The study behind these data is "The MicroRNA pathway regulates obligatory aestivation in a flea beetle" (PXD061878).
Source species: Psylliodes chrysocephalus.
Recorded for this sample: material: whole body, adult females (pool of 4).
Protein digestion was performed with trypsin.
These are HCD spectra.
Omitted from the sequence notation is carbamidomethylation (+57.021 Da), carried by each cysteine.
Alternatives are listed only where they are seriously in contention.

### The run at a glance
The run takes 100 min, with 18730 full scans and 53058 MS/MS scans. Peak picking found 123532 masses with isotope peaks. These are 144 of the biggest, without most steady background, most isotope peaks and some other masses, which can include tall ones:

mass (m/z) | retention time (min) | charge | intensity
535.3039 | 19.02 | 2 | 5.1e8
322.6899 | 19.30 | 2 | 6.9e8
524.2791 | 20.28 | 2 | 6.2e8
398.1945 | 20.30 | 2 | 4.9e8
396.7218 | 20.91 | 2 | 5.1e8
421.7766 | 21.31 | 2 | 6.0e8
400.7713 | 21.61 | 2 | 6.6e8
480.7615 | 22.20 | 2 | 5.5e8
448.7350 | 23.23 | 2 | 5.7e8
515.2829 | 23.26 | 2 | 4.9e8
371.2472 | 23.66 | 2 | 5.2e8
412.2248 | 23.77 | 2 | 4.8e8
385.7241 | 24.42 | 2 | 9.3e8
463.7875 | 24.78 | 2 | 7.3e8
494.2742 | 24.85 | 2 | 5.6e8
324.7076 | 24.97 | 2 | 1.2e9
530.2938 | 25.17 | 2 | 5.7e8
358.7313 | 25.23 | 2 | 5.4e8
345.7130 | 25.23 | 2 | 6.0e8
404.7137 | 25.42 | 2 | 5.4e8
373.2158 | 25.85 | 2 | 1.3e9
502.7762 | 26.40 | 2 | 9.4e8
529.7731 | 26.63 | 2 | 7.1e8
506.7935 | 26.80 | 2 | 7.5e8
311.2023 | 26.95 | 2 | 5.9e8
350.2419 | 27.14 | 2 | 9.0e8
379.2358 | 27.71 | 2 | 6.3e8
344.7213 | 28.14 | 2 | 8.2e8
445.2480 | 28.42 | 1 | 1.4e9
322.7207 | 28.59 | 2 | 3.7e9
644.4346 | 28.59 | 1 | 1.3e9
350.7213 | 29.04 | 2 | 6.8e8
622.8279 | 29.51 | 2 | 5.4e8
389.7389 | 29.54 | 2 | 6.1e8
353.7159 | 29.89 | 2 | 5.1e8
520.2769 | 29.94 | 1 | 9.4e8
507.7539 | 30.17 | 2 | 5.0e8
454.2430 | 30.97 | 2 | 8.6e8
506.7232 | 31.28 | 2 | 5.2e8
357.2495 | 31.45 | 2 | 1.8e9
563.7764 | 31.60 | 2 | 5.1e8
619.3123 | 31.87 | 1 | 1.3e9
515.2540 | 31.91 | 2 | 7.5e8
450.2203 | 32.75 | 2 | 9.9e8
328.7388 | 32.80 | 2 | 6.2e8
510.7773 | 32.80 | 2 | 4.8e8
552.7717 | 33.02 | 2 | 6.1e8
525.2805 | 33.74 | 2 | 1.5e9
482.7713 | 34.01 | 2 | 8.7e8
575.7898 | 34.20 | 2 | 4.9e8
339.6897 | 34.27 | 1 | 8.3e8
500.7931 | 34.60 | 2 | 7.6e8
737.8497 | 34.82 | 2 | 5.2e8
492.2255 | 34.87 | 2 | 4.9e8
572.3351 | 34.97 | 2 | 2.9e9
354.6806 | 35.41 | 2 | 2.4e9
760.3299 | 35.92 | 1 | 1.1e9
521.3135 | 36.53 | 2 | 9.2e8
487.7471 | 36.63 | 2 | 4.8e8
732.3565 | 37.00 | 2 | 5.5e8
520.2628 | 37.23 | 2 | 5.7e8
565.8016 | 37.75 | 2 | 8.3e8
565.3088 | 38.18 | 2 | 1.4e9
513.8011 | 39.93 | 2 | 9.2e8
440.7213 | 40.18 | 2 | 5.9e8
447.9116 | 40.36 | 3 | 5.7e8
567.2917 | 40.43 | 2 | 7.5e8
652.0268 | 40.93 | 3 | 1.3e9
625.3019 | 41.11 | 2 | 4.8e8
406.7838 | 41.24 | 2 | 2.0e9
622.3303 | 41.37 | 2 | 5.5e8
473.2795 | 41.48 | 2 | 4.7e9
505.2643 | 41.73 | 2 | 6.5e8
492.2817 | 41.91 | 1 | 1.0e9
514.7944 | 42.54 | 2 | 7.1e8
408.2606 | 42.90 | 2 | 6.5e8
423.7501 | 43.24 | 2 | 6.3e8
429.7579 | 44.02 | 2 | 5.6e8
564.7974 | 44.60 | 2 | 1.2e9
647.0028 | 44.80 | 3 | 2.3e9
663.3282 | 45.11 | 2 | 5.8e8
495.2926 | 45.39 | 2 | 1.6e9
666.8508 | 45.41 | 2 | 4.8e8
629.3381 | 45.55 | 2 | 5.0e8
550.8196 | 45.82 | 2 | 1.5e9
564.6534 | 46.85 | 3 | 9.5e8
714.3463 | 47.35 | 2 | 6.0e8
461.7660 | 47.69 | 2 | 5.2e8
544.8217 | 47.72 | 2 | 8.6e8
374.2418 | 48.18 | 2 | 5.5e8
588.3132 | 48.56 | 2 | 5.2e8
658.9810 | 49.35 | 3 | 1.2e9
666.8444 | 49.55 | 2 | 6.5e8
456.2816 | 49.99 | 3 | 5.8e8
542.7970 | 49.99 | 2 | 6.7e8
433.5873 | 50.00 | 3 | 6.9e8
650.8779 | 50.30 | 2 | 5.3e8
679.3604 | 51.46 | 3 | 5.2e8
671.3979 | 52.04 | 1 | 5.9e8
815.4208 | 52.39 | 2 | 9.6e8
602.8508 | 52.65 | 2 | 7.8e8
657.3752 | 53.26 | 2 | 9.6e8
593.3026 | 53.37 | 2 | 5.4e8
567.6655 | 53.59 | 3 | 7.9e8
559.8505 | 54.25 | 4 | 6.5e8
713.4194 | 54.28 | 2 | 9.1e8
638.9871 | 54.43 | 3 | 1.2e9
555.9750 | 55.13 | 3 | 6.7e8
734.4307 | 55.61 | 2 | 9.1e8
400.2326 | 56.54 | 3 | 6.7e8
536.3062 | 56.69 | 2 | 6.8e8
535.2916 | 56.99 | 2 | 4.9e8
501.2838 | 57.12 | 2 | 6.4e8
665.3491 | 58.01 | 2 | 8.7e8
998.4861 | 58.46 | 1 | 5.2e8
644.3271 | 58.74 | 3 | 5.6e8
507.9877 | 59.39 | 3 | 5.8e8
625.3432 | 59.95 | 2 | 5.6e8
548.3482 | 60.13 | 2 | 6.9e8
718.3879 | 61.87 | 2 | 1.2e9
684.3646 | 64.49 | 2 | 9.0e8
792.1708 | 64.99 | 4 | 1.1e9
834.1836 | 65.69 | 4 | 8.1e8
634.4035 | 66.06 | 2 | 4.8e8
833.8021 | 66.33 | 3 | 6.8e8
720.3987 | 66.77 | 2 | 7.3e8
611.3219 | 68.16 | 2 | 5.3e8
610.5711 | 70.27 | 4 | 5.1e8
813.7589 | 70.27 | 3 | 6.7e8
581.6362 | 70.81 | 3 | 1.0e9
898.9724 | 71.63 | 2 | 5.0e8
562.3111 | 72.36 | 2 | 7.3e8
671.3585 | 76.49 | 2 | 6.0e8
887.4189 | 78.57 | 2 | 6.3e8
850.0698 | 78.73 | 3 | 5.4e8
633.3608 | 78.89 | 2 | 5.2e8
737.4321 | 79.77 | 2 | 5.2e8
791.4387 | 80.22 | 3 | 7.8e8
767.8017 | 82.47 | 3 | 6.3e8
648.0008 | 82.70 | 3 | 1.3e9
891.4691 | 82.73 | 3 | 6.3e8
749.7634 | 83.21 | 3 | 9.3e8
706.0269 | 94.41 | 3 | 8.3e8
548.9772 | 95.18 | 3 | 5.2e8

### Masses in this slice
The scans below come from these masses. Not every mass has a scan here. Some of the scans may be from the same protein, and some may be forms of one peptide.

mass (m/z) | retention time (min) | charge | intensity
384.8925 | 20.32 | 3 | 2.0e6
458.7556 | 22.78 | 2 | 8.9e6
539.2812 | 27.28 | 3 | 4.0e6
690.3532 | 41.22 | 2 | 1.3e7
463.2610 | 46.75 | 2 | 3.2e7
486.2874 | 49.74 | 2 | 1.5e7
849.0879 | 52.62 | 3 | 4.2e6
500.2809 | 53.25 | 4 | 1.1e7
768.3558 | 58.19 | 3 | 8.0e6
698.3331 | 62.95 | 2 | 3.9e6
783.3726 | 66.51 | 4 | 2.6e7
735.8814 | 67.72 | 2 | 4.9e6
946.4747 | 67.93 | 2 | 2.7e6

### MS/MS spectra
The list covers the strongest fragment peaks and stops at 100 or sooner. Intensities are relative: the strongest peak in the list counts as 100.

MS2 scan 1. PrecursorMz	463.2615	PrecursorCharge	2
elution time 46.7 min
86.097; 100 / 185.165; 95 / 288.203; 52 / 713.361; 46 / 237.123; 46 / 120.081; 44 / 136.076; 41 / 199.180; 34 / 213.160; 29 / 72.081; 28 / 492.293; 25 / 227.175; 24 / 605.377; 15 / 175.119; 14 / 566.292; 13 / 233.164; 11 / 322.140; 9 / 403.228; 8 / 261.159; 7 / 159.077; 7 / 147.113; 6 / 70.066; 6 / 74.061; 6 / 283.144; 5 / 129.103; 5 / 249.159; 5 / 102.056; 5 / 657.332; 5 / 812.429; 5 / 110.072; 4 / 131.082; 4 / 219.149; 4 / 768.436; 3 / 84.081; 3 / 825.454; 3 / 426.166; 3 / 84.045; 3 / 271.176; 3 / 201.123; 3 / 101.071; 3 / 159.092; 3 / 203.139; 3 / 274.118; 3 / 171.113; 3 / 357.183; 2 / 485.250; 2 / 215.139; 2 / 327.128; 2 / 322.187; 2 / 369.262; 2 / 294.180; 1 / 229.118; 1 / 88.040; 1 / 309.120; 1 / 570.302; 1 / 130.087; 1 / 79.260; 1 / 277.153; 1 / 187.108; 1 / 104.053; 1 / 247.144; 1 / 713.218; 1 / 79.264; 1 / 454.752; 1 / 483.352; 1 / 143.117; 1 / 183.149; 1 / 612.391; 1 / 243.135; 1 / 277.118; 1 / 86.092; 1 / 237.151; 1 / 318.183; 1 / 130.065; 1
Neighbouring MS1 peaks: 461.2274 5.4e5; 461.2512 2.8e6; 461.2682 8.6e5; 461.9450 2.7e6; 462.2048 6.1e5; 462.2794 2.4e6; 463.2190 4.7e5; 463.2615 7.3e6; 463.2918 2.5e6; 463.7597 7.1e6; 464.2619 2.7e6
What it could be:
* LVFYDLR (confidence 0.99)
Assigned peaks:
  86.097 immonium L/I
  185.165 a2
  288.203 y2
  713.361 y5
  120.081 immonium F
  136.076 immonium Y
  213.160 b2
  72.081 immonium V
  175.119 y1
  566.292 y4
  403.228 y3
  812.429 y6
  219.149 internal-VF-CO
  426.166 internal-FYD
  271.176 y2-NH3
  201.123 internal-DL-CO
  357.183 y5++
  229.118 internal-DL
  88.040 immonium D
  247.144 internal-VF
Probably co-isolated: TGYLGFLR [z=2] - b2 159.077, b3 322.140, y4 492.293, y5 605.377, y6 768.436

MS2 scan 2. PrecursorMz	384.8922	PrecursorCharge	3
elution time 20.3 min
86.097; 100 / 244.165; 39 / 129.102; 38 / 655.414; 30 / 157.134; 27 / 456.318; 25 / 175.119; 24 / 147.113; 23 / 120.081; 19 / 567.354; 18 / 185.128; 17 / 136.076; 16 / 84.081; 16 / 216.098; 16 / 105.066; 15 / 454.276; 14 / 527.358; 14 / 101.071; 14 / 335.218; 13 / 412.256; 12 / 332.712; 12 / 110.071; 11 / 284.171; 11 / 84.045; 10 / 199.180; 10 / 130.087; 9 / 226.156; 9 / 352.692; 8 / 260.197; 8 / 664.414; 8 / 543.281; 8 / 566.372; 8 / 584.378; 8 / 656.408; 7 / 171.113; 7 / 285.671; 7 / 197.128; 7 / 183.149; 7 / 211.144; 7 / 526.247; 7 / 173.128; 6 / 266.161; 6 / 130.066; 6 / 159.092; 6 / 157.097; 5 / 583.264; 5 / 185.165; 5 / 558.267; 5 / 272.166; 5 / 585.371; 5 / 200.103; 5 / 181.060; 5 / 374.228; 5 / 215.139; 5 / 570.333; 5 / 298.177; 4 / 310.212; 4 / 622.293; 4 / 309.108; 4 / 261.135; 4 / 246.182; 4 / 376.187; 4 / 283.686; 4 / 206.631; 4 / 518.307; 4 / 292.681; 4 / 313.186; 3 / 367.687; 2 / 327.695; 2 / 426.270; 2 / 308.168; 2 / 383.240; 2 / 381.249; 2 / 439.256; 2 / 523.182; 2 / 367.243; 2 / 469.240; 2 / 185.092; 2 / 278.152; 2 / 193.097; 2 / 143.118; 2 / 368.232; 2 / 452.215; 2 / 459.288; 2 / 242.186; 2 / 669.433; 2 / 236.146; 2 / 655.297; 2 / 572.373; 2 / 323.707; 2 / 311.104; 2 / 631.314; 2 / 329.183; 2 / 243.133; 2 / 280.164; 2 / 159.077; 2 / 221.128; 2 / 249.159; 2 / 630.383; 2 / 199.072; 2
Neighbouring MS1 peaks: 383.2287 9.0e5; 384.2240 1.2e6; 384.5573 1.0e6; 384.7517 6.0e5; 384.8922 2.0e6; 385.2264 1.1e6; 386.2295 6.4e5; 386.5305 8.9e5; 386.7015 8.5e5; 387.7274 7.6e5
What it could be:
* KPLSWQPAPK via the M+1 peak (confidence 0.95)
Assigned peaks:
  86.097 immonium L/I
  244.165 y2
  129.102 y1-H2O
  147.113 y1
  84.081 immonium K-NH3
  105.066 b2-NH3++
  101.071 immonium Q
  412.256 y4
  84.045 immonium Q-NH3
  130.087 y1-NH3
  226.156 b2
  159.092 immonium W
  298.177 y3-NH3
  206.631 y4++
  426.270 b4

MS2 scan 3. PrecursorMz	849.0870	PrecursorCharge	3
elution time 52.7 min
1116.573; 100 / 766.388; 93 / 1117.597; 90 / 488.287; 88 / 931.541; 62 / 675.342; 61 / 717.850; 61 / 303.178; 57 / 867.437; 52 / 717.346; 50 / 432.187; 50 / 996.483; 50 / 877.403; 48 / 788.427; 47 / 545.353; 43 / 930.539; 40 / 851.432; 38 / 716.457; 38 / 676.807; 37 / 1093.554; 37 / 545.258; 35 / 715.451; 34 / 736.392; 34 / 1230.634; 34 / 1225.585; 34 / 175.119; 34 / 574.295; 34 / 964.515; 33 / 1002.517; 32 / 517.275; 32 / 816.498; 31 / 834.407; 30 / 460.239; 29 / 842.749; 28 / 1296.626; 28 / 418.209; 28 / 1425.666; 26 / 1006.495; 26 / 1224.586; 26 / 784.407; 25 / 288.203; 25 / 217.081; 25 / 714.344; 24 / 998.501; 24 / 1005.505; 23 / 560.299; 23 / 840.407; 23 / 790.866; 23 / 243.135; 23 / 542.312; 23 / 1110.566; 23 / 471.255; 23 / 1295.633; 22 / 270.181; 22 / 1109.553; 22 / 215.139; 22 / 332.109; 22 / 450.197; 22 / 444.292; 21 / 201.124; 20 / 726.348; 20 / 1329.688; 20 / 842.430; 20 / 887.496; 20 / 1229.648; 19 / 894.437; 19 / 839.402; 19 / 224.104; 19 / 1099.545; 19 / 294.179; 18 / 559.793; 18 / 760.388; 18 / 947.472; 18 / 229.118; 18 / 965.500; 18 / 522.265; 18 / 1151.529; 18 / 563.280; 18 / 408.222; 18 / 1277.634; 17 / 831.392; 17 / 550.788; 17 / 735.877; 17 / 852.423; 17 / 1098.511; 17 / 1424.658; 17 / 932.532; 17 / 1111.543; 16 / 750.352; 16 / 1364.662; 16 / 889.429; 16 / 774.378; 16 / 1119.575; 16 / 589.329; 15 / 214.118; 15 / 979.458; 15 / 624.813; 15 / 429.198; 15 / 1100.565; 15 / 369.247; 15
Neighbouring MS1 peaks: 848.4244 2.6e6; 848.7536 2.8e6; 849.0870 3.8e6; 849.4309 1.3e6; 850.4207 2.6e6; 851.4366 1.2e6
What it could be:
* IKYHPDGPEGEEVEIDFTPPFK via the M+1 peak (confidence 0.90)
Assigned peaks:
  488.287 y4
  717.850 b13-H2O++ isotope
  717.346 b13-H2O++
  851.432 y7
  676.807 b12++
  1093.554 y9
  736.392 y6
  964.515 y8
  834.407 y7-NH3
  842.749 precursor-H2O+++
  790.866 b14++
  542.312 b4
  471.255 y4-NH3
  726.348 b13++
  294.179 y2
  947.472 y8-NH3
  589.329 y5

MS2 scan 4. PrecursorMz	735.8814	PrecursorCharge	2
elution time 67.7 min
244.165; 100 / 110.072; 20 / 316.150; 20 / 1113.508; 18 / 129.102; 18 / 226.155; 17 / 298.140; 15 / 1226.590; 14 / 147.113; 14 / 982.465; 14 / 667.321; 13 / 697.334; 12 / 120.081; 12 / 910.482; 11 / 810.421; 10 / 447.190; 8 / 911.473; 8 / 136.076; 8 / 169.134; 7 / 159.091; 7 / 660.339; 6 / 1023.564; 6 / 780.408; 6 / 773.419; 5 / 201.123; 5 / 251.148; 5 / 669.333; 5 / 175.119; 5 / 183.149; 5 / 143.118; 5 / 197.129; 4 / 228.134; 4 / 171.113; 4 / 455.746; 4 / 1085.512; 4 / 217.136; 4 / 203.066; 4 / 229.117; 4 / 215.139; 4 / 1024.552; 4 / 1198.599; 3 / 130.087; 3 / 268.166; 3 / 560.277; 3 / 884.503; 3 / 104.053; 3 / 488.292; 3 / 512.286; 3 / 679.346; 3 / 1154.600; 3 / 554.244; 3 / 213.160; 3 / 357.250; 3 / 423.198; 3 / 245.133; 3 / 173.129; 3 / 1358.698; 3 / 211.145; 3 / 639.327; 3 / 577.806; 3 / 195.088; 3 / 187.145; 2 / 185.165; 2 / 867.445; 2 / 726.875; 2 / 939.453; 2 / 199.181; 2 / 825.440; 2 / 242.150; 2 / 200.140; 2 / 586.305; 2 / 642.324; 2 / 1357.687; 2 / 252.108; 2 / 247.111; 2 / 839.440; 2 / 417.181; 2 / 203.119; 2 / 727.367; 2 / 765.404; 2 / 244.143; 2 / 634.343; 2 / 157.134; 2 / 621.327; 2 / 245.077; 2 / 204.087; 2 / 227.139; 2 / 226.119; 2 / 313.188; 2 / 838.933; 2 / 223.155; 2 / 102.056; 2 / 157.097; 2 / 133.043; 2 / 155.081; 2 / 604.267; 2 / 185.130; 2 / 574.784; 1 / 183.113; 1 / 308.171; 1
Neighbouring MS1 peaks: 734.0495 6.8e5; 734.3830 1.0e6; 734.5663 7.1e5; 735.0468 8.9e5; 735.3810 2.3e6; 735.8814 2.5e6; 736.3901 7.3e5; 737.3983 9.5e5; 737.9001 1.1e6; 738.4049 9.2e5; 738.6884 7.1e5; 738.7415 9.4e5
What it could be:
* DSLMLHLGDMIPK via the M+1 peak (confidence 0.99)
Assigned peaks:
  244.165 y2
  110.072 immonium H
  316.150 b3
  1113.508 b10
  129.102 y1-H2O
  226.155 y2-H2O
  298.140 b3-H2O
  1226.590 b11
  147.113 y1
  982.465 b9
  697.334 b6
  910.482 y8
  810.421 b7
  447.190 b4
  660.339 y6
  1023.564 y9
  773.419 y7
  201.123 internal-SL
  251.148 internal-LH
  183.149 internal-IP-CO
  143.118 internal-LG-CO
  171.113 internal-LG
  455.746 y8++
  1085.512 a10
  217.136 internal-LM-CO
  203.066 b2
  1198.599 a11
  130.087 y1-NH3
  560.277 b5
  104.053 immonium M
  488.292 y4
  512.286 y9++
  1154.600 y10
  357.250 y3
  423.198 internal-HLGD
  245.133 internal-LM
  173.129 internal-SL-CO
  211.145 internal-IP
  577.806 y10++
  867.445 b8
  642.324 y6-H2O
  839.440 a8
  417.181 internal-LGDM
  634.343 y11++
  227.139 y2-NH3
  223.155 internal-LH-CO
  183.113 internal-SL-H2O
  308.171 internal-HLG

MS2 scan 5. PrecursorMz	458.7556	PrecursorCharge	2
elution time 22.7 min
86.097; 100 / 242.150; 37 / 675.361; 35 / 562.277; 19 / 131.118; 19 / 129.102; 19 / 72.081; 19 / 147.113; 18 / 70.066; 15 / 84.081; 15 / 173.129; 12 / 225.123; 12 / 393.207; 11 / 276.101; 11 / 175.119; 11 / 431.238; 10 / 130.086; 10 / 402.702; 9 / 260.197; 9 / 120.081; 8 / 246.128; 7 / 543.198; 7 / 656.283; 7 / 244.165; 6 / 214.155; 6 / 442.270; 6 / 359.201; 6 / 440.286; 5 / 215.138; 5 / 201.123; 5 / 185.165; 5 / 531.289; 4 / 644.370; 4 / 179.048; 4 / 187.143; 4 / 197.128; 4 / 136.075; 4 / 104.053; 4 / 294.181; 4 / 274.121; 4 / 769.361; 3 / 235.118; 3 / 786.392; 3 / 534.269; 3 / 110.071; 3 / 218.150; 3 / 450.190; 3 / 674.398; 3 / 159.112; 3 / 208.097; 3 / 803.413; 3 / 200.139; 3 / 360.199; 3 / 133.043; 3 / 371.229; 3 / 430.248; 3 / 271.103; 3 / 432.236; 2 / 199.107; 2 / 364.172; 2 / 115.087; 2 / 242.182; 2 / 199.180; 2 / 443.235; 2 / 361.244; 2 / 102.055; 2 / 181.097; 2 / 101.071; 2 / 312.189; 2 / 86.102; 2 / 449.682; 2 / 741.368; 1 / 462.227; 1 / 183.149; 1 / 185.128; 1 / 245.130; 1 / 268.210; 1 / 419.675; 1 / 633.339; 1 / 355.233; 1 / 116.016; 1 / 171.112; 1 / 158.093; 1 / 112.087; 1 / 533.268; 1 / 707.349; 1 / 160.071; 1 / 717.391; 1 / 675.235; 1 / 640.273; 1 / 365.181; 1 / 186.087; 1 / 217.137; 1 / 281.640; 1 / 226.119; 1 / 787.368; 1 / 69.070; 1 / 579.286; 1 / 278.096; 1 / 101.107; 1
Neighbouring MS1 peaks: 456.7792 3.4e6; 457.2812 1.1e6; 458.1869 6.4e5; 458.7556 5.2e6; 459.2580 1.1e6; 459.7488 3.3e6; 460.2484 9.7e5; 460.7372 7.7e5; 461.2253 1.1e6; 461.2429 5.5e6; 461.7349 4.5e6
What it could be:
* IQIMANAR (confidence 0.99)
Assigned peaks:
  86.097 immonium L/I
  242.150 b2
  675.361 y6
  562.277 y5
  225.123 b2-NH3
  175.119 y1
  431.238 y4
  214.155 a2
  104.053 immonium M
  786.392 y7-NH3
  803.413 y7
  360.199 y3
  101.071 immonium Q
  245.130 internal-IM
  355.233 b3
  158.093 y1-NH3
  112.087 immonium R-NH3
  186.087 internal-AN
  217.137 internal-IM-CO
  281.640 y5++

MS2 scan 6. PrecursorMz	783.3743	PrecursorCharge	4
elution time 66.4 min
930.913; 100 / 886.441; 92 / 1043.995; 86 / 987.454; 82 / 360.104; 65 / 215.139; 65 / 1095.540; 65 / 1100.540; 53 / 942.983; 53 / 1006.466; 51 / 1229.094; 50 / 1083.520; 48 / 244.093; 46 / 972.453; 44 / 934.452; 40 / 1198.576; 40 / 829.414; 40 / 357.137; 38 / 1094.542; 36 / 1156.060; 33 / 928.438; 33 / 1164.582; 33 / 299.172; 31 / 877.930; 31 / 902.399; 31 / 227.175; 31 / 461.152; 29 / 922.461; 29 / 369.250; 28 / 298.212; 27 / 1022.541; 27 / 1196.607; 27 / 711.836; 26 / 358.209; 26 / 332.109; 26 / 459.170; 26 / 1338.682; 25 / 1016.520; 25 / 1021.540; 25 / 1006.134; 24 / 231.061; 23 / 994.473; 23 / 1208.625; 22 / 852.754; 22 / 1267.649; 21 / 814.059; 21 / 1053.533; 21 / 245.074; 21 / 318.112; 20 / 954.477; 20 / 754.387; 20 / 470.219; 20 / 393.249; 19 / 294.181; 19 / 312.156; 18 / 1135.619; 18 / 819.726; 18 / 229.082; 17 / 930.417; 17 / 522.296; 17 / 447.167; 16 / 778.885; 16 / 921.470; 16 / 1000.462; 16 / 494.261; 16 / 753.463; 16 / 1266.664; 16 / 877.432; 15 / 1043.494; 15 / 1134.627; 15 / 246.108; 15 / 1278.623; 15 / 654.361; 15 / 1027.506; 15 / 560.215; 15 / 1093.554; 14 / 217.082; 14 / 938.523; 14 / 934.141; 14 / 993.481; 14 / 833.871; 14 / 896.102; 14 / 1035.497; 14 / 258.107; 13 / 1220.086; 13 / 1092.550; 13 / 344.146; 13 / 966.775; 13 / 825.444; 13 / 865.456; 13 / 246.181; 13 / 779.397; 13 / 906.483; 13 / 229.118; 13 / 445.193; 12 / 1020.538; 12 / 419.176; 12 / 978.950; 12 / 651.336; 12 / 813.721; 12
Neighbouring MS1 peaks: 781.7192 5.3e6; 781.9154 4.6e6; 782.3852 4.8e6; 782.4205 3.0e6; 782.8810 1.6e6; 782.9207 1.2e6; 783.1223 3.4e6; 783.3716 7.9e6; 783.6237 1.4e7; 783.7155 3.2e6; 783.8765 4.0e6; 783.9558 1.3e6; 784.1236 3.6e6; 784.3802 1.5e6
What it could be: no reliable match

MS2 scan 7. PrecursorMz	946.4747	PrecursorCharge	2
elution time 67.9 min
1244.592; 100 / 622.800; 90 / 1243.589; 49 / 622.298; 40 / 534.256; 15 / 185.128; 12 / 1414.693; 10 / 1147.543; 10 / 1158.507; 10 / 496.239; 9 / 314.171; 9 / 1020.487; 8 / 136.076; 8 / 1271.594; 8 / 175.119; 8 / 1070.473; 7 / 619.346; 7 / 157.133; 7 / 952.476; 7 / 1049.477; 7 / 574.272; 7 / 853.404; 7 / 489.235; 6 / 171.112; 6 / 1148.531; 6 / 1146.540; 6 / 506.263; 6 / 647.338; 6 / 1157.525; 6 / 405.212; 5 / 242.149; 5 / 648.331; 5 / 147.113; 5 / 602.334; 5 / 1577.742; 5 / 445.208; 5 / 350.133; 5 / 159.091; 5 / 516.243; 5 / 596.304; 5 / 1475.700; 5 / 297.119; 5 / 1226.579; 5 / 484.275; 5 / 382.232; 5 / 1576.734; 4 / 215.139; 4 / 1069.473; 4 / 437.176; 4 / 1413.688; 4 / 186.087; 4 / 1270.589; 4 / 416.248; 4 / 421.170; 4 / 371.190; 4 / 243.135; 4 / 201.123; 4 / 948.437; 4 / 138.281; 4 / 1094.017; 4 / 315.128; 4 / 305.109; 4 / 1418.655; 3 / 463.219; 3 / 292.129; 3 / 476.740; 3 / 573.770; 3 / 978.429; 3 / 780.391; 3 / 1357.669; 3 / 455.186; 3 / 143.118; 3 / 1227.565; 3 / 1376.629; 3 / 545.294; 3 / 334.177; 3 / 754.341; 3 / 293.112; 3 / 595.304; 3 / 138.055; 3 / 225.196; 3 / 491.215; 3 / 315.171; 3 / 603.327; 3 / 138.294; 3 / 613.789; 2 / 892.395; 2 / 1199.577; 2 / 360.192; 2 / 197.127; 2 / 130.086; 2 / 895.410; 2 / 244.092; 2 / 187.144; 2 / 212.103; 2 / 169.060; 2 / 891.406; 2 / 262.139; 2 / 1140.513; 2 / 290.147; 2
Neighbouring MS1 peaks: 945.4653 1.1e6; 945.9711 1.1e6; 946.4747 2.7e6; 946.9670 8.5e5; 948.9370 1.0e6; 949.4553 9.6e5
What it could be:
* ALEYGLPPTGGWGMGIDR via the M+2 peak (confidence 0.90)
Assigned peaks:
  1244.592 y12 isotope
  622.800 y12++ isotope
  1243.589 y12
  622.298 y12++
  534.256 b5
  185.128 b2
  1414.693 y14 isotope
  1147.543 y11 isotope
  314.171 b3
  136.076 immonium Y
  175.119 y1
  619.346 a6
  157.133 a2
  1049.477 y10
  574.272 y5-NH3
  853.404 y16++
  1146.540 y11
  506.263 a5
  647.338 b6
  350.133 internal-EYG
  159.091 immonium W
  516.243 b5-H2O
  1226.579 y12-NH3
  1413.688 y14
  948.437 y9
  463.219 internal-LEYG
  573.770 y11++
  334.177 internal-YGL
  613.789 y12-NH3++
  891.406 y8
  290.147 y2

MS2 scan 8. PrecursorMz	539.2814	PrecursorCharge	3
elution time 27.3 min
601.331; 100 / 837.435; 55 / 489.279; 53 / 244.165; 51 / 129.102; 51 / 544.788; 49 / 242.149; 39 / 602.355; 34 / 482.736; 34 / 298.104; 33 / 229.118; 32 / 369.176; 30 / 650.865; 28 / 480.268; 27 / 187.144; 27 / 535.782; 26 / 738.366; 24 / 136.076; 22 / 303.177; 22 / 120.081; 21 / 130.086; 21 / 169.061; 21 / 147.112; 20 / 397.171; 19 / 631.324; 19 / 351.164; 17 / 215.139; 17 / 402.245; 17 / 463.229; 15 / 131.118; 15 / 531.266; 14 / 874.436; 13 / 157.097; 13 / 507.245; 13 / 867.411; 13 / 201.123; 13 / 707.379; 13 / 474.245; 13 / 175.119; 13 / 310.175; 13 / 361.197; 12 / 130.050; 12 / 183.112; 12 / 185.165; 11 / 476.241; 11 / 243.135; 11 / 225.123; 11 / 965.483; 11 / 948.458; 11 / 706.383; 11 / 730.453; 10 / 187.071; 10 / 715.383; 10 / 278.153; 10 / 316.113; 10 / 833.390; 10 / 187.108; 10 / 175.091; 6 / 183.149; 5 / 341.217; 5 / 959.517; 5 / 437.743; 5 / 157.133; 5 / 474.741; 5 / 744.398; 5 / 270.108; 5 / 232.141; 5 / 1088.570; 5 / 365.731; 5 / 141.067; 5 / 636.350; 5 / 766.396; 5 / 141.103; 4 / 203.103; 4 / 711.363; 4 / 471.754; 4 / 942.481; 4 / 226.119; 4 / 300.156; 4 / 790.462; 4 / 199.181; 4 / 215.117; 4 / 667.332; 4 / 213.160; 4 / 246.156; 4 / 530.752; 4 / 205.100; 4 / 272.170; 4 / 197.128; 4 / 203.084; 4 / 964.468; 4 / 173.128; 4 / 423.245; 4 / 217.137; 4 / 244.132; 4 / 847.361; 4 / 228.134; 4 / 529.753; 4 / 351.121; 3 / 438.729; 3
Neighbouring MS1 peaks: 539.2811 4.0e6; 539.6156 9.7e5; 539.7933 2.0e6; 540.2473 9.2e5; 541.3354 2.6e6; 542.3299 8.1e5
What it could be:
* EGEVLENDKLSVAGR (confidence 0.99)
Assigned peaks:
  601.331 y11++
  489.279 y5
  544.788 y10++
  602.355 y6
  298.104 b3-H2O
  650.865 y12++
  480.268 y9++
  535.782 y10-H2O++
  303.177 y3
  169.061 b2-H2O
  397.171 b4-H2O
  402.245 y4
  175.119 y1
  706.383 y13-H2O++
  730.453 y7
  187.071 b2
  715.383 y13++
  316.113 b3
  959.517 y9
  232.141 y2
  1088.570 y10
  365.731 y7++
  471.754 y9-NH3++
  215.117 y2-NH3
  423.245 y8++
  228.134 internal-VAG

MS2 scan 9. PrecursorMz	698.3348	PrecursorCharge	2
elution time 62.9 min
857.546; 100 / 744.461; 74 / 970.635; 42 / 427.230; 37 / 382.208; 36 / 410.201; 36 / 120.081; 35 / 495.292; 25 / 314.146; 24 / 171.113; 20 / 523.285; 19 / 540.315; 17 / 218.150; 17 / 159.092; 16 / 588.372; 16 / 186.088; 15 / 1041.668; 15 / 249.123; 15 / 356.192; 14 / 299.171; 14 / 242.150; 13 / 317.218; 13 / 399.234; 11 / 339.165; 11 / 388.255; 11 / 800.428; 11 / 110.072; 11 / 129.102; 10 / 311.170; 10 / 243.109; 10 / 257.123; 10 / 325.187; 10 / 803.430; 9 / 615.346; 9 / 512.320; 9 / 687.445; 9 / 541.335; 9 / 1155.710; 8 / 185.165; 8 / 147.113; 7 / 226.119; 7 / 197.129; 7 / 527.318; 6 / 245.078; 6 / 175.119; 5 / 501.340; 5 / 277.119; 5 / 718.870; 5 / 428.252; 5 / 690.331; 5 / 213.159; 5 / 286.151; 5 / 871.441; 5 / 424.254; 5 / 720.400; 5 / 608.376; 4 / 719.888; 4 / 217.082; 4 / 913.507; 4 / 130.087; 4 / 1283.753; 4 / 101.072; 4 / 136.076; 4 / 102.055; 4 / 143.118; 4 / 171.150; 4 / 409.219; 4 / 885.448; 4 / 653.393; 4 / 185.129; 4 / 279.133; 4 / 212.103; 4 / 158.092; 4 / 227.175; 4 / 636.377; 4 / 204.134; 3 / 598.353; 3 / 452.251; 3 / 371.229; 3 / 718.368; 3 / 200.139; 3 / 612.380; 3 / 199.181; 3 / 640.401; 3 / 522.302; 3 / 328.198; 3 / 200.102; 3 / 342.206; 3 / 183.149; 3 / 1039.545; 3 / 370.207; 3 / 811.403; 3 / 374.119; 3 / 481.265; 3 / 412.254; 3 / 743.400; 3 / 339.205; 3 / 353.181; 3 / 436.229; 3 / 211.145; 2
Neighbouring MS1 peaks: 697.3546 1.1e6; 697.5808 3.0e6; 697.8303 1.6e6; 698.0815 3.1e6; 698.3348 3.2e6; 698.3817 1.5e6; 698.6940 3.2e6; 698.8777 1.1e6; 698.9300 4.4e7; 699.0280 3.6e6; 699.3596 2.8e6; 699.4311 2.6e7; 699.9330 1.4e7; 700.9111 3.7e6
What it could be: no reliable match
A peptide near this m/z would explain some peaks: LGANAILGVSLAVAK [z=2] - y1 147.113, b2 171.113, y2 218.150, b3 242.150, y3 317.218, b4 356.192, y4 388.255, b5 427.230, y5 501.340, b6 540.315, y6 588.372, b7 653.393, y7 687.445, y8 744.461, y9 857.546, y10 970.635, y11 1041.668, y12 1155.710

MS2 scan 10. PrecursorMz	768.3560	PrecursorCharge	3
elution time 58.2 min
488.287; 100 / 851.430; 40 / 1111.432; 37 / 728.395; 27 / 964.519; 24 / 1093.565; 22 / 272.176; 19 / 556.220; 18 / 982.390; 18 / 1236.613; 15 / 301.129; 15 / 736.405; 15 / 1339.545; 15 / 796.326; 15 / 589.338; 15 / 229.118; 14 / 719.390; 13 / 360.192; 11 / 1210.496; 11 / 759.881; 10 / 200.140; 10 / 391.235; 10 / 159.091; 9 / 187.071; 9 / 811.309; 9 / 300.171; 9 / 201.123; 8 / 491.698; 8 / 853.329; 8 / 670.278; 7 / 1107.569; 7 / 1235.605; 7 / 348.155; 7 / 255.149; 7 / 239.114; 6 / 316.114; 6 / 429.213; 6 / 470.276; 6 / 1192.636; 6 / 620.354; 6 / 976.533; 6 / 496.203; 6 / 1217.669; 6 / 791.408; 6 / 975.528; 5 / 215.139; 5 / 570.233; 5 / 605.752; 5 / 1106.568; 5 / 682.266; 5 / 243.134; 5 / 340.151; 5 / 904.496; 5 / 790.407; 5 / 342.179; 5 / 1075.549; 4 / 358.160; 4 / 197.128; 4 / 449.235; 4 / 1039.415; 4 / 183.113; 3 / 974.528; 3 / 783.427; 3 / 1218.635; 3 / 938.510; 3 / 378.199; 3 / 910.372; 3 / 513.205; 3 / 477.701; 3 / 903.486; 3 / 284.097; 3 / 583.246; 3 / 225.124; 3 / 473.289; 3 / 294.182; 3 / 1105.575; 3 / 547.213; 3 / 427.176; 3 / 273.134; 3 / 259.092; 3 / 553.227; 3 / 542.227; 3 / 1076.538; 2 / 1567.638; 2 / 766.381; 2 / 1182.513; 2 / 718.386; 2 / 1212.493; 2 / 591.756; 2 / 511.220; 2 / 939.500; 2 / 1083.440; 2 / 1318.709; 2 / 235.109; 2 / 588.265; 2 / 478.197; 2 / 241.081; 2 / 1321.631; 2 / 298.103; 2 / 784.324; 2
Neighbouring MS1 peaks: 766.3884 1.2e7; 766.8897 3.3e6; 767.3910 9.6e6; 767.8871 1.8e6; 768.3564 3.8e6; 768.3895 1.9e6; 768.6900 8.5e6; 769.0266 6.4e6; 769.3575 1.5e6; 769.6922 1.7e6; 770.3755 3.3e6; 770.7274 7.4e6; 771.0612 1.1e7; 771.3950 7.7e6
What it could be:
* YHPDGPEGEEVEIDFTPPFK (confidence 0.99)
Assigned peaks:
  488.287 y4
  851.430 y7
  1111.432 b10
  964.519 y8
  1093.565 y9
  556.220 b10++
  982.390 b9
  301.129 b2
  736.405 y6
  1339.545 b12
  796.326 b7
  589.338 y5
  229.118 internal-EV
  360.192 y6-NH3++
  1210.496 b11
  391.235 y3
  187.071 internal-EG
  201.123 internal-EV-CO
  491.698 b9++
  670.278 b12++
  316.114 internal-EGE
  470.276 y4-H2O
  1192.636 y10
  496.203 internal-PDGPE
  215.139 internal-EI-CO
  570.233 b5
  605.752 b11++
  243.134 internal-EI
  340.151 internal-EEV-H2O
  342.179 internal-PPF
  1075.549 y9-H2O
  358.160 internal-EEV
  513.205 b4
  225.124 internal-EI-H2O
  294.182 y2
  547.213 b10-H2O++
  427.176 b8++
  273.134 a2
  259.092 internal-EE
  553.227 internal-PDGPEG
  1076.538 y9-NH3
  1567.638 b14
  1182.513 a11
  718.386 y6-H2O
  1083.440 a10
  241.081 internal-EE-H2O
  298.103 internal-EGE-H2O
  784.324 b14++
Probably co-isolated: WLEMAINNIASSGK [z=2] - b2 300.171, y4 378.199, b3 429.213, y5 449.235, y8 790.407, y9 903.486, y10 974.528

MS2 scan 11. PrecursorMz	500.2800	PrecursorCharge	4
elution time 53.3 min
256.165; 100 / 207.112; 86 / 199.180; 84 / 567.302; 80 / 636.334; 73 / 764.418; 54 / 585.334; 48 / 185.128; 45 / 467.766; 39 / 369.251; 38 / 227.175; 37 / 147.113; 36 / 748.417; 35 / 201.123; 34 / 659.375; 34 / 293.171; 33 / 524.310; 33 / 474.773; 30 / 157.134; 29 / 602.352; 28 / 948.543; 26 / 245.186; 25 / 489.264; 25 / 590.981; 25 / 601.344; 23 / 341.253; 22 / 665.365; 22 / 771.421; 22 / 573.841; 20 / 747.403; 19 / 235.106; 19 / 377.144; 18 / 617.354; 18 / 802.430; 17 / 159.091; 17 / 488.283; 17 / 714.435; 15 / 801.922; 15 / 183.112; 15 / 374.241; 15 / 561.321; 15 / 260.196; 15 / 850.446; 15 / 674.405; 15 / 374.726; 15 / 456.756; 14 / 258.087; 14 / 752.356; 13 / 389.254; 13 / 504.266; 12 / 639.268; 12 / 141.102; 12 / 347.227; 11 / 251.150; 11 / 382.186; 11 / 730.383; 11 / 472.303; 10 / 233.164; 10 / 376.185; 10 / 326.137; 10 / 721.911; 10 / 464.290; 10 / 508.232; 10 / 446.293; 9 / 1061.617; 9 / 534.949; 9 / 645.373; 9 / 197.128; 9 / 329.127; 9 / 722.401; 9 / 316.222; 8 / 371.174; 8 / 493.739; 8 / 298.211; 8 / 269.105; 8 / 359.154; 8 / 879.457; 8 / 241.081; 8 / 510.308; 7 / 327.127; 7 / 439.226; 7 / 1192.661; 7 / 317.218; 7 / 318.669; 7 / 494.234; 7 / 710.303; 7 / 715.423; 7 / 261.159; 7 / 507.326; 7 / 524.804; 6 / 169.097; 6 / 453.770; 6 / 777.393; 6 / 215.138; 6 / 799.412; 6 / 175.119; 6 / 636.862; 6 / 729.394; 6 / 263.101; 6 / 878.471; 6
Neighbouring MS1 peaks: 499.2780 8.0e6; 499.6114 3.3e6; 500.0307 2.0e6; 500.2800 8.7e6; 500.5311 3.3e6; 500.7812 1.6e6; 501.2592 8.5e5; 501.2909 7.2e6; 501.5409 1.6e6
What it could be:
* LLAPCLHMLPHLHFGLK via the M+1 peak (confidence 0.99)
Assigned peaks:
  199.180 a2
  567.302 y14+++
  227.175 b2
  147.113 y1
  201.123 y5+++
  474.773 y8++
  602.352 y5 isotope
  948.543 y8
  590.981 y15+++
  601.344 y5
  665.365 y11++
  802.430 y13++ isotope
  714.435 y6
  801.922 y13++
  260.196 y2
  850.446 y14++
  752.356 internal-PCLHML
  639.268 internal-PCLHM
  721.911 y12++
  464.290 y4
  508.232 internal-PCLH
  1061.617 y9
  534.949 y13+++
  329.127 internal-APC
  371.174 internal-PCL
  298.211 b3
  1192.661 y10
  317.218 y3

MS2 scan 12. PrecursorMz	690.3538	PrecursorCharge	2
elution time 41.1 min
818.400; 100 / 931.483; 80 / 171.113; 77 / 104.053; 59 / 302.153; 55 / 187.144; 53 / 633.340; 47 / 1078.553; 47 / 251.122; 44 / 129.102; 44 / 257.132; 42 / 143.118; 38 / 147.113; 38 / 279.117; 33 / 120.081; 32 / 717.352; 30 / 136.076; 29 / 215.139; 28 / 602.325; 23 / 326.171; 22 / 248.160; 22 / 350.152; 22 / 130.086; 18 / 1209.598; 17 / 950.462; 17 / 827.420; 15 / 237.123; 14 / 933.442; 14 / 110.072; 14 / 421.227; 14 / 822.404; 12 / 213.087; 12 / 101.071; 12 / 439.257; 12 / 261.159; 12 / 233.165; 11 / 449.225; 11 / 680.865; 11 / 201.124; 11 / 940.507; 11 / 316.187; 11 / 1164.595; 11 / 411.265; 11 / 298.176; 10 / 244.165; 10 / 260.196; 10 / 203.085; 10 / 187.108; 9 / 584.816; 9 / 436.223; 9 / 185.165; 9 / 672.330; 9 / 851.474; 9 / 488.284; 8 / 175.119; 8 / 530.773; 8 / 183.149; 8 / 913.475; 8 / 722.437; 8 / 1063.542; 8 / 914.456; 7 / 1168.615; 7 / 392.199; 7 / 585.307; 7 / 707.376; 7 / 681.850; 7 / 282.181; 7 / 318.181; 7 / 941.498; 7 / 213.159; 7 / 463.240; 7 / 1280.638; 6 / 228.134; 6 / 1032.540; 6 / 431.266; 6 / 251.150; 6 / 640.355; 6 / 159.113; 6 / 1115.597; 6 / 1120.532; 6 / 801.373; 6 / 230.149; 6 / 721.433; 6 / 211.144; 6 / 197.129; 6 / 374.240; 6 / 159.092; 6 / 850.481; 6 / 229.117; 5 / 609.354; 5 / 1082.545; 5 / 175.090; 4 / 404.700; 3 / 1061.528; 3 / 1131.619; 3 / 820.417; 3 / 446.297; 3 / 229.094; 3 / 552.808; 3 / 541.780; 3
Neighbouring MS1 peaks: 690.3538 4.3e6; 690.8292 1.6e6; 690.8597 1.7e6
What it could be:
* VAMFLTDNNNIK (confidence 0.99)
Assigned peaks:
  818.400 y7
  931.483 y8
  171.113 b2
  104.053 immonium M
  302.153 b3
  187.144 internal-LT-CO
  1078.553 y9
  251.122 internal-MF-CO
  129.102 y1-H2O
  143.118 a2
  147.113 y1
  279.117 internal-MF
  120.081 immonium F
  717.352 y6
  215.139 internal-LT
  602.325 y5
  350.152 internal-AMF
  130.086 y1-NH3
  1209.598 y10
  421.227 a4
  261.159 internal-FL
  233.165 internal-FL-CO
  449.225 b4
  260.196 y2
  203.085 internal-AM
  488.284 y4
  530.773 y9-H2O++
  913.475 y8-H2O
  914.456 y8-NH3
  392.199 internal-MFL
  463.240 internal-AMFL
  1280.638 y11
  228.134 internal-NI
  801.373 y7-NH3
  197.129 internal-LT-H2O
  374.240 y3
  175.090 internal-AM-CO
  1061.528 y9-NH3
  229.094 internal-NN

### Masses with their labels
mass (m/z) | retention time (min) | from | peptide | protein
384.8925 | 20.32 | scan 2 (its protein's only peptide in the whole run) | KPLSWQPAPK via the M+1 peak | Signal peptidase complex subunit 1 (A0A9P0CIJ6) (rests on one peptide)
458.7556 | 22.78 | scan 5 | IQIMANAR | Lysine--tRNA ligase (A0A9P0CNK6)
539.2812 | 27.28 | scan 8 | EGEVLENDKLSVAGR | Lysine--tRNA ligase (A0A9P0CNK6)
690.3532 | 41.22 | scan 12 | VAMFLTDNNNIK | Lysine--tRNA ligase (A0A9P0CNK6)
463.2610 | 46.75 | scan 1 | LVFYDLR | Lysine--tRNA ligase (A0A9P0CNK6)
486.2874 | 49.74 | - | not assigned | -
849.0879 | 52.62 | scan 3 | IKYHPDGPEGEEVEIDFTPPFK via the M+1 peak | Lysine--tRNA ligase (A0A9P0CNK6)
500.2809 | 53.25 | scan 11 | LLAPCLHMLPHLHFGLK via the M+1 peak | Lysine--tRNA ligase (A0A9P0CNK6)
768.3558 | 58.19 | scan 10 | YHPDGPEGEEVEIDFTPPFK | Lysine--tRNA ligase (A0A9P0CNK6)
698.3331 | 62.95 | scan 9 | not assigned | -
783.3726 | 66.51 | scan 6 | not assigned | -
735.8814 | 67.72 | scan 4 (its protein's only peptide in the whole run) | DSLMLHLGDMIPK via the M+1 peak | Signal recognition particle 19 kDa protein (A0A9P0GEE2) (rests on one peptide)
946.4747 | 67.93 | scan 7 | ALEYGLPPTGGWGMGIDR via the M+2 peak | Lysine--tRNA ligase (A0A9P0CNK6)

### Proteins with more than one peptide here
- Scans 1, 3, 5, 7, 8, 10, 11 and 12: 8 peptides of Lysine--tRNA ligase (PSYICH_LOCUS4064, A0A9P0CNK6). These scans cover residues 112-126, 137-143, 149-156, 200-216, 366-387 and 529-558 of its 588 residues.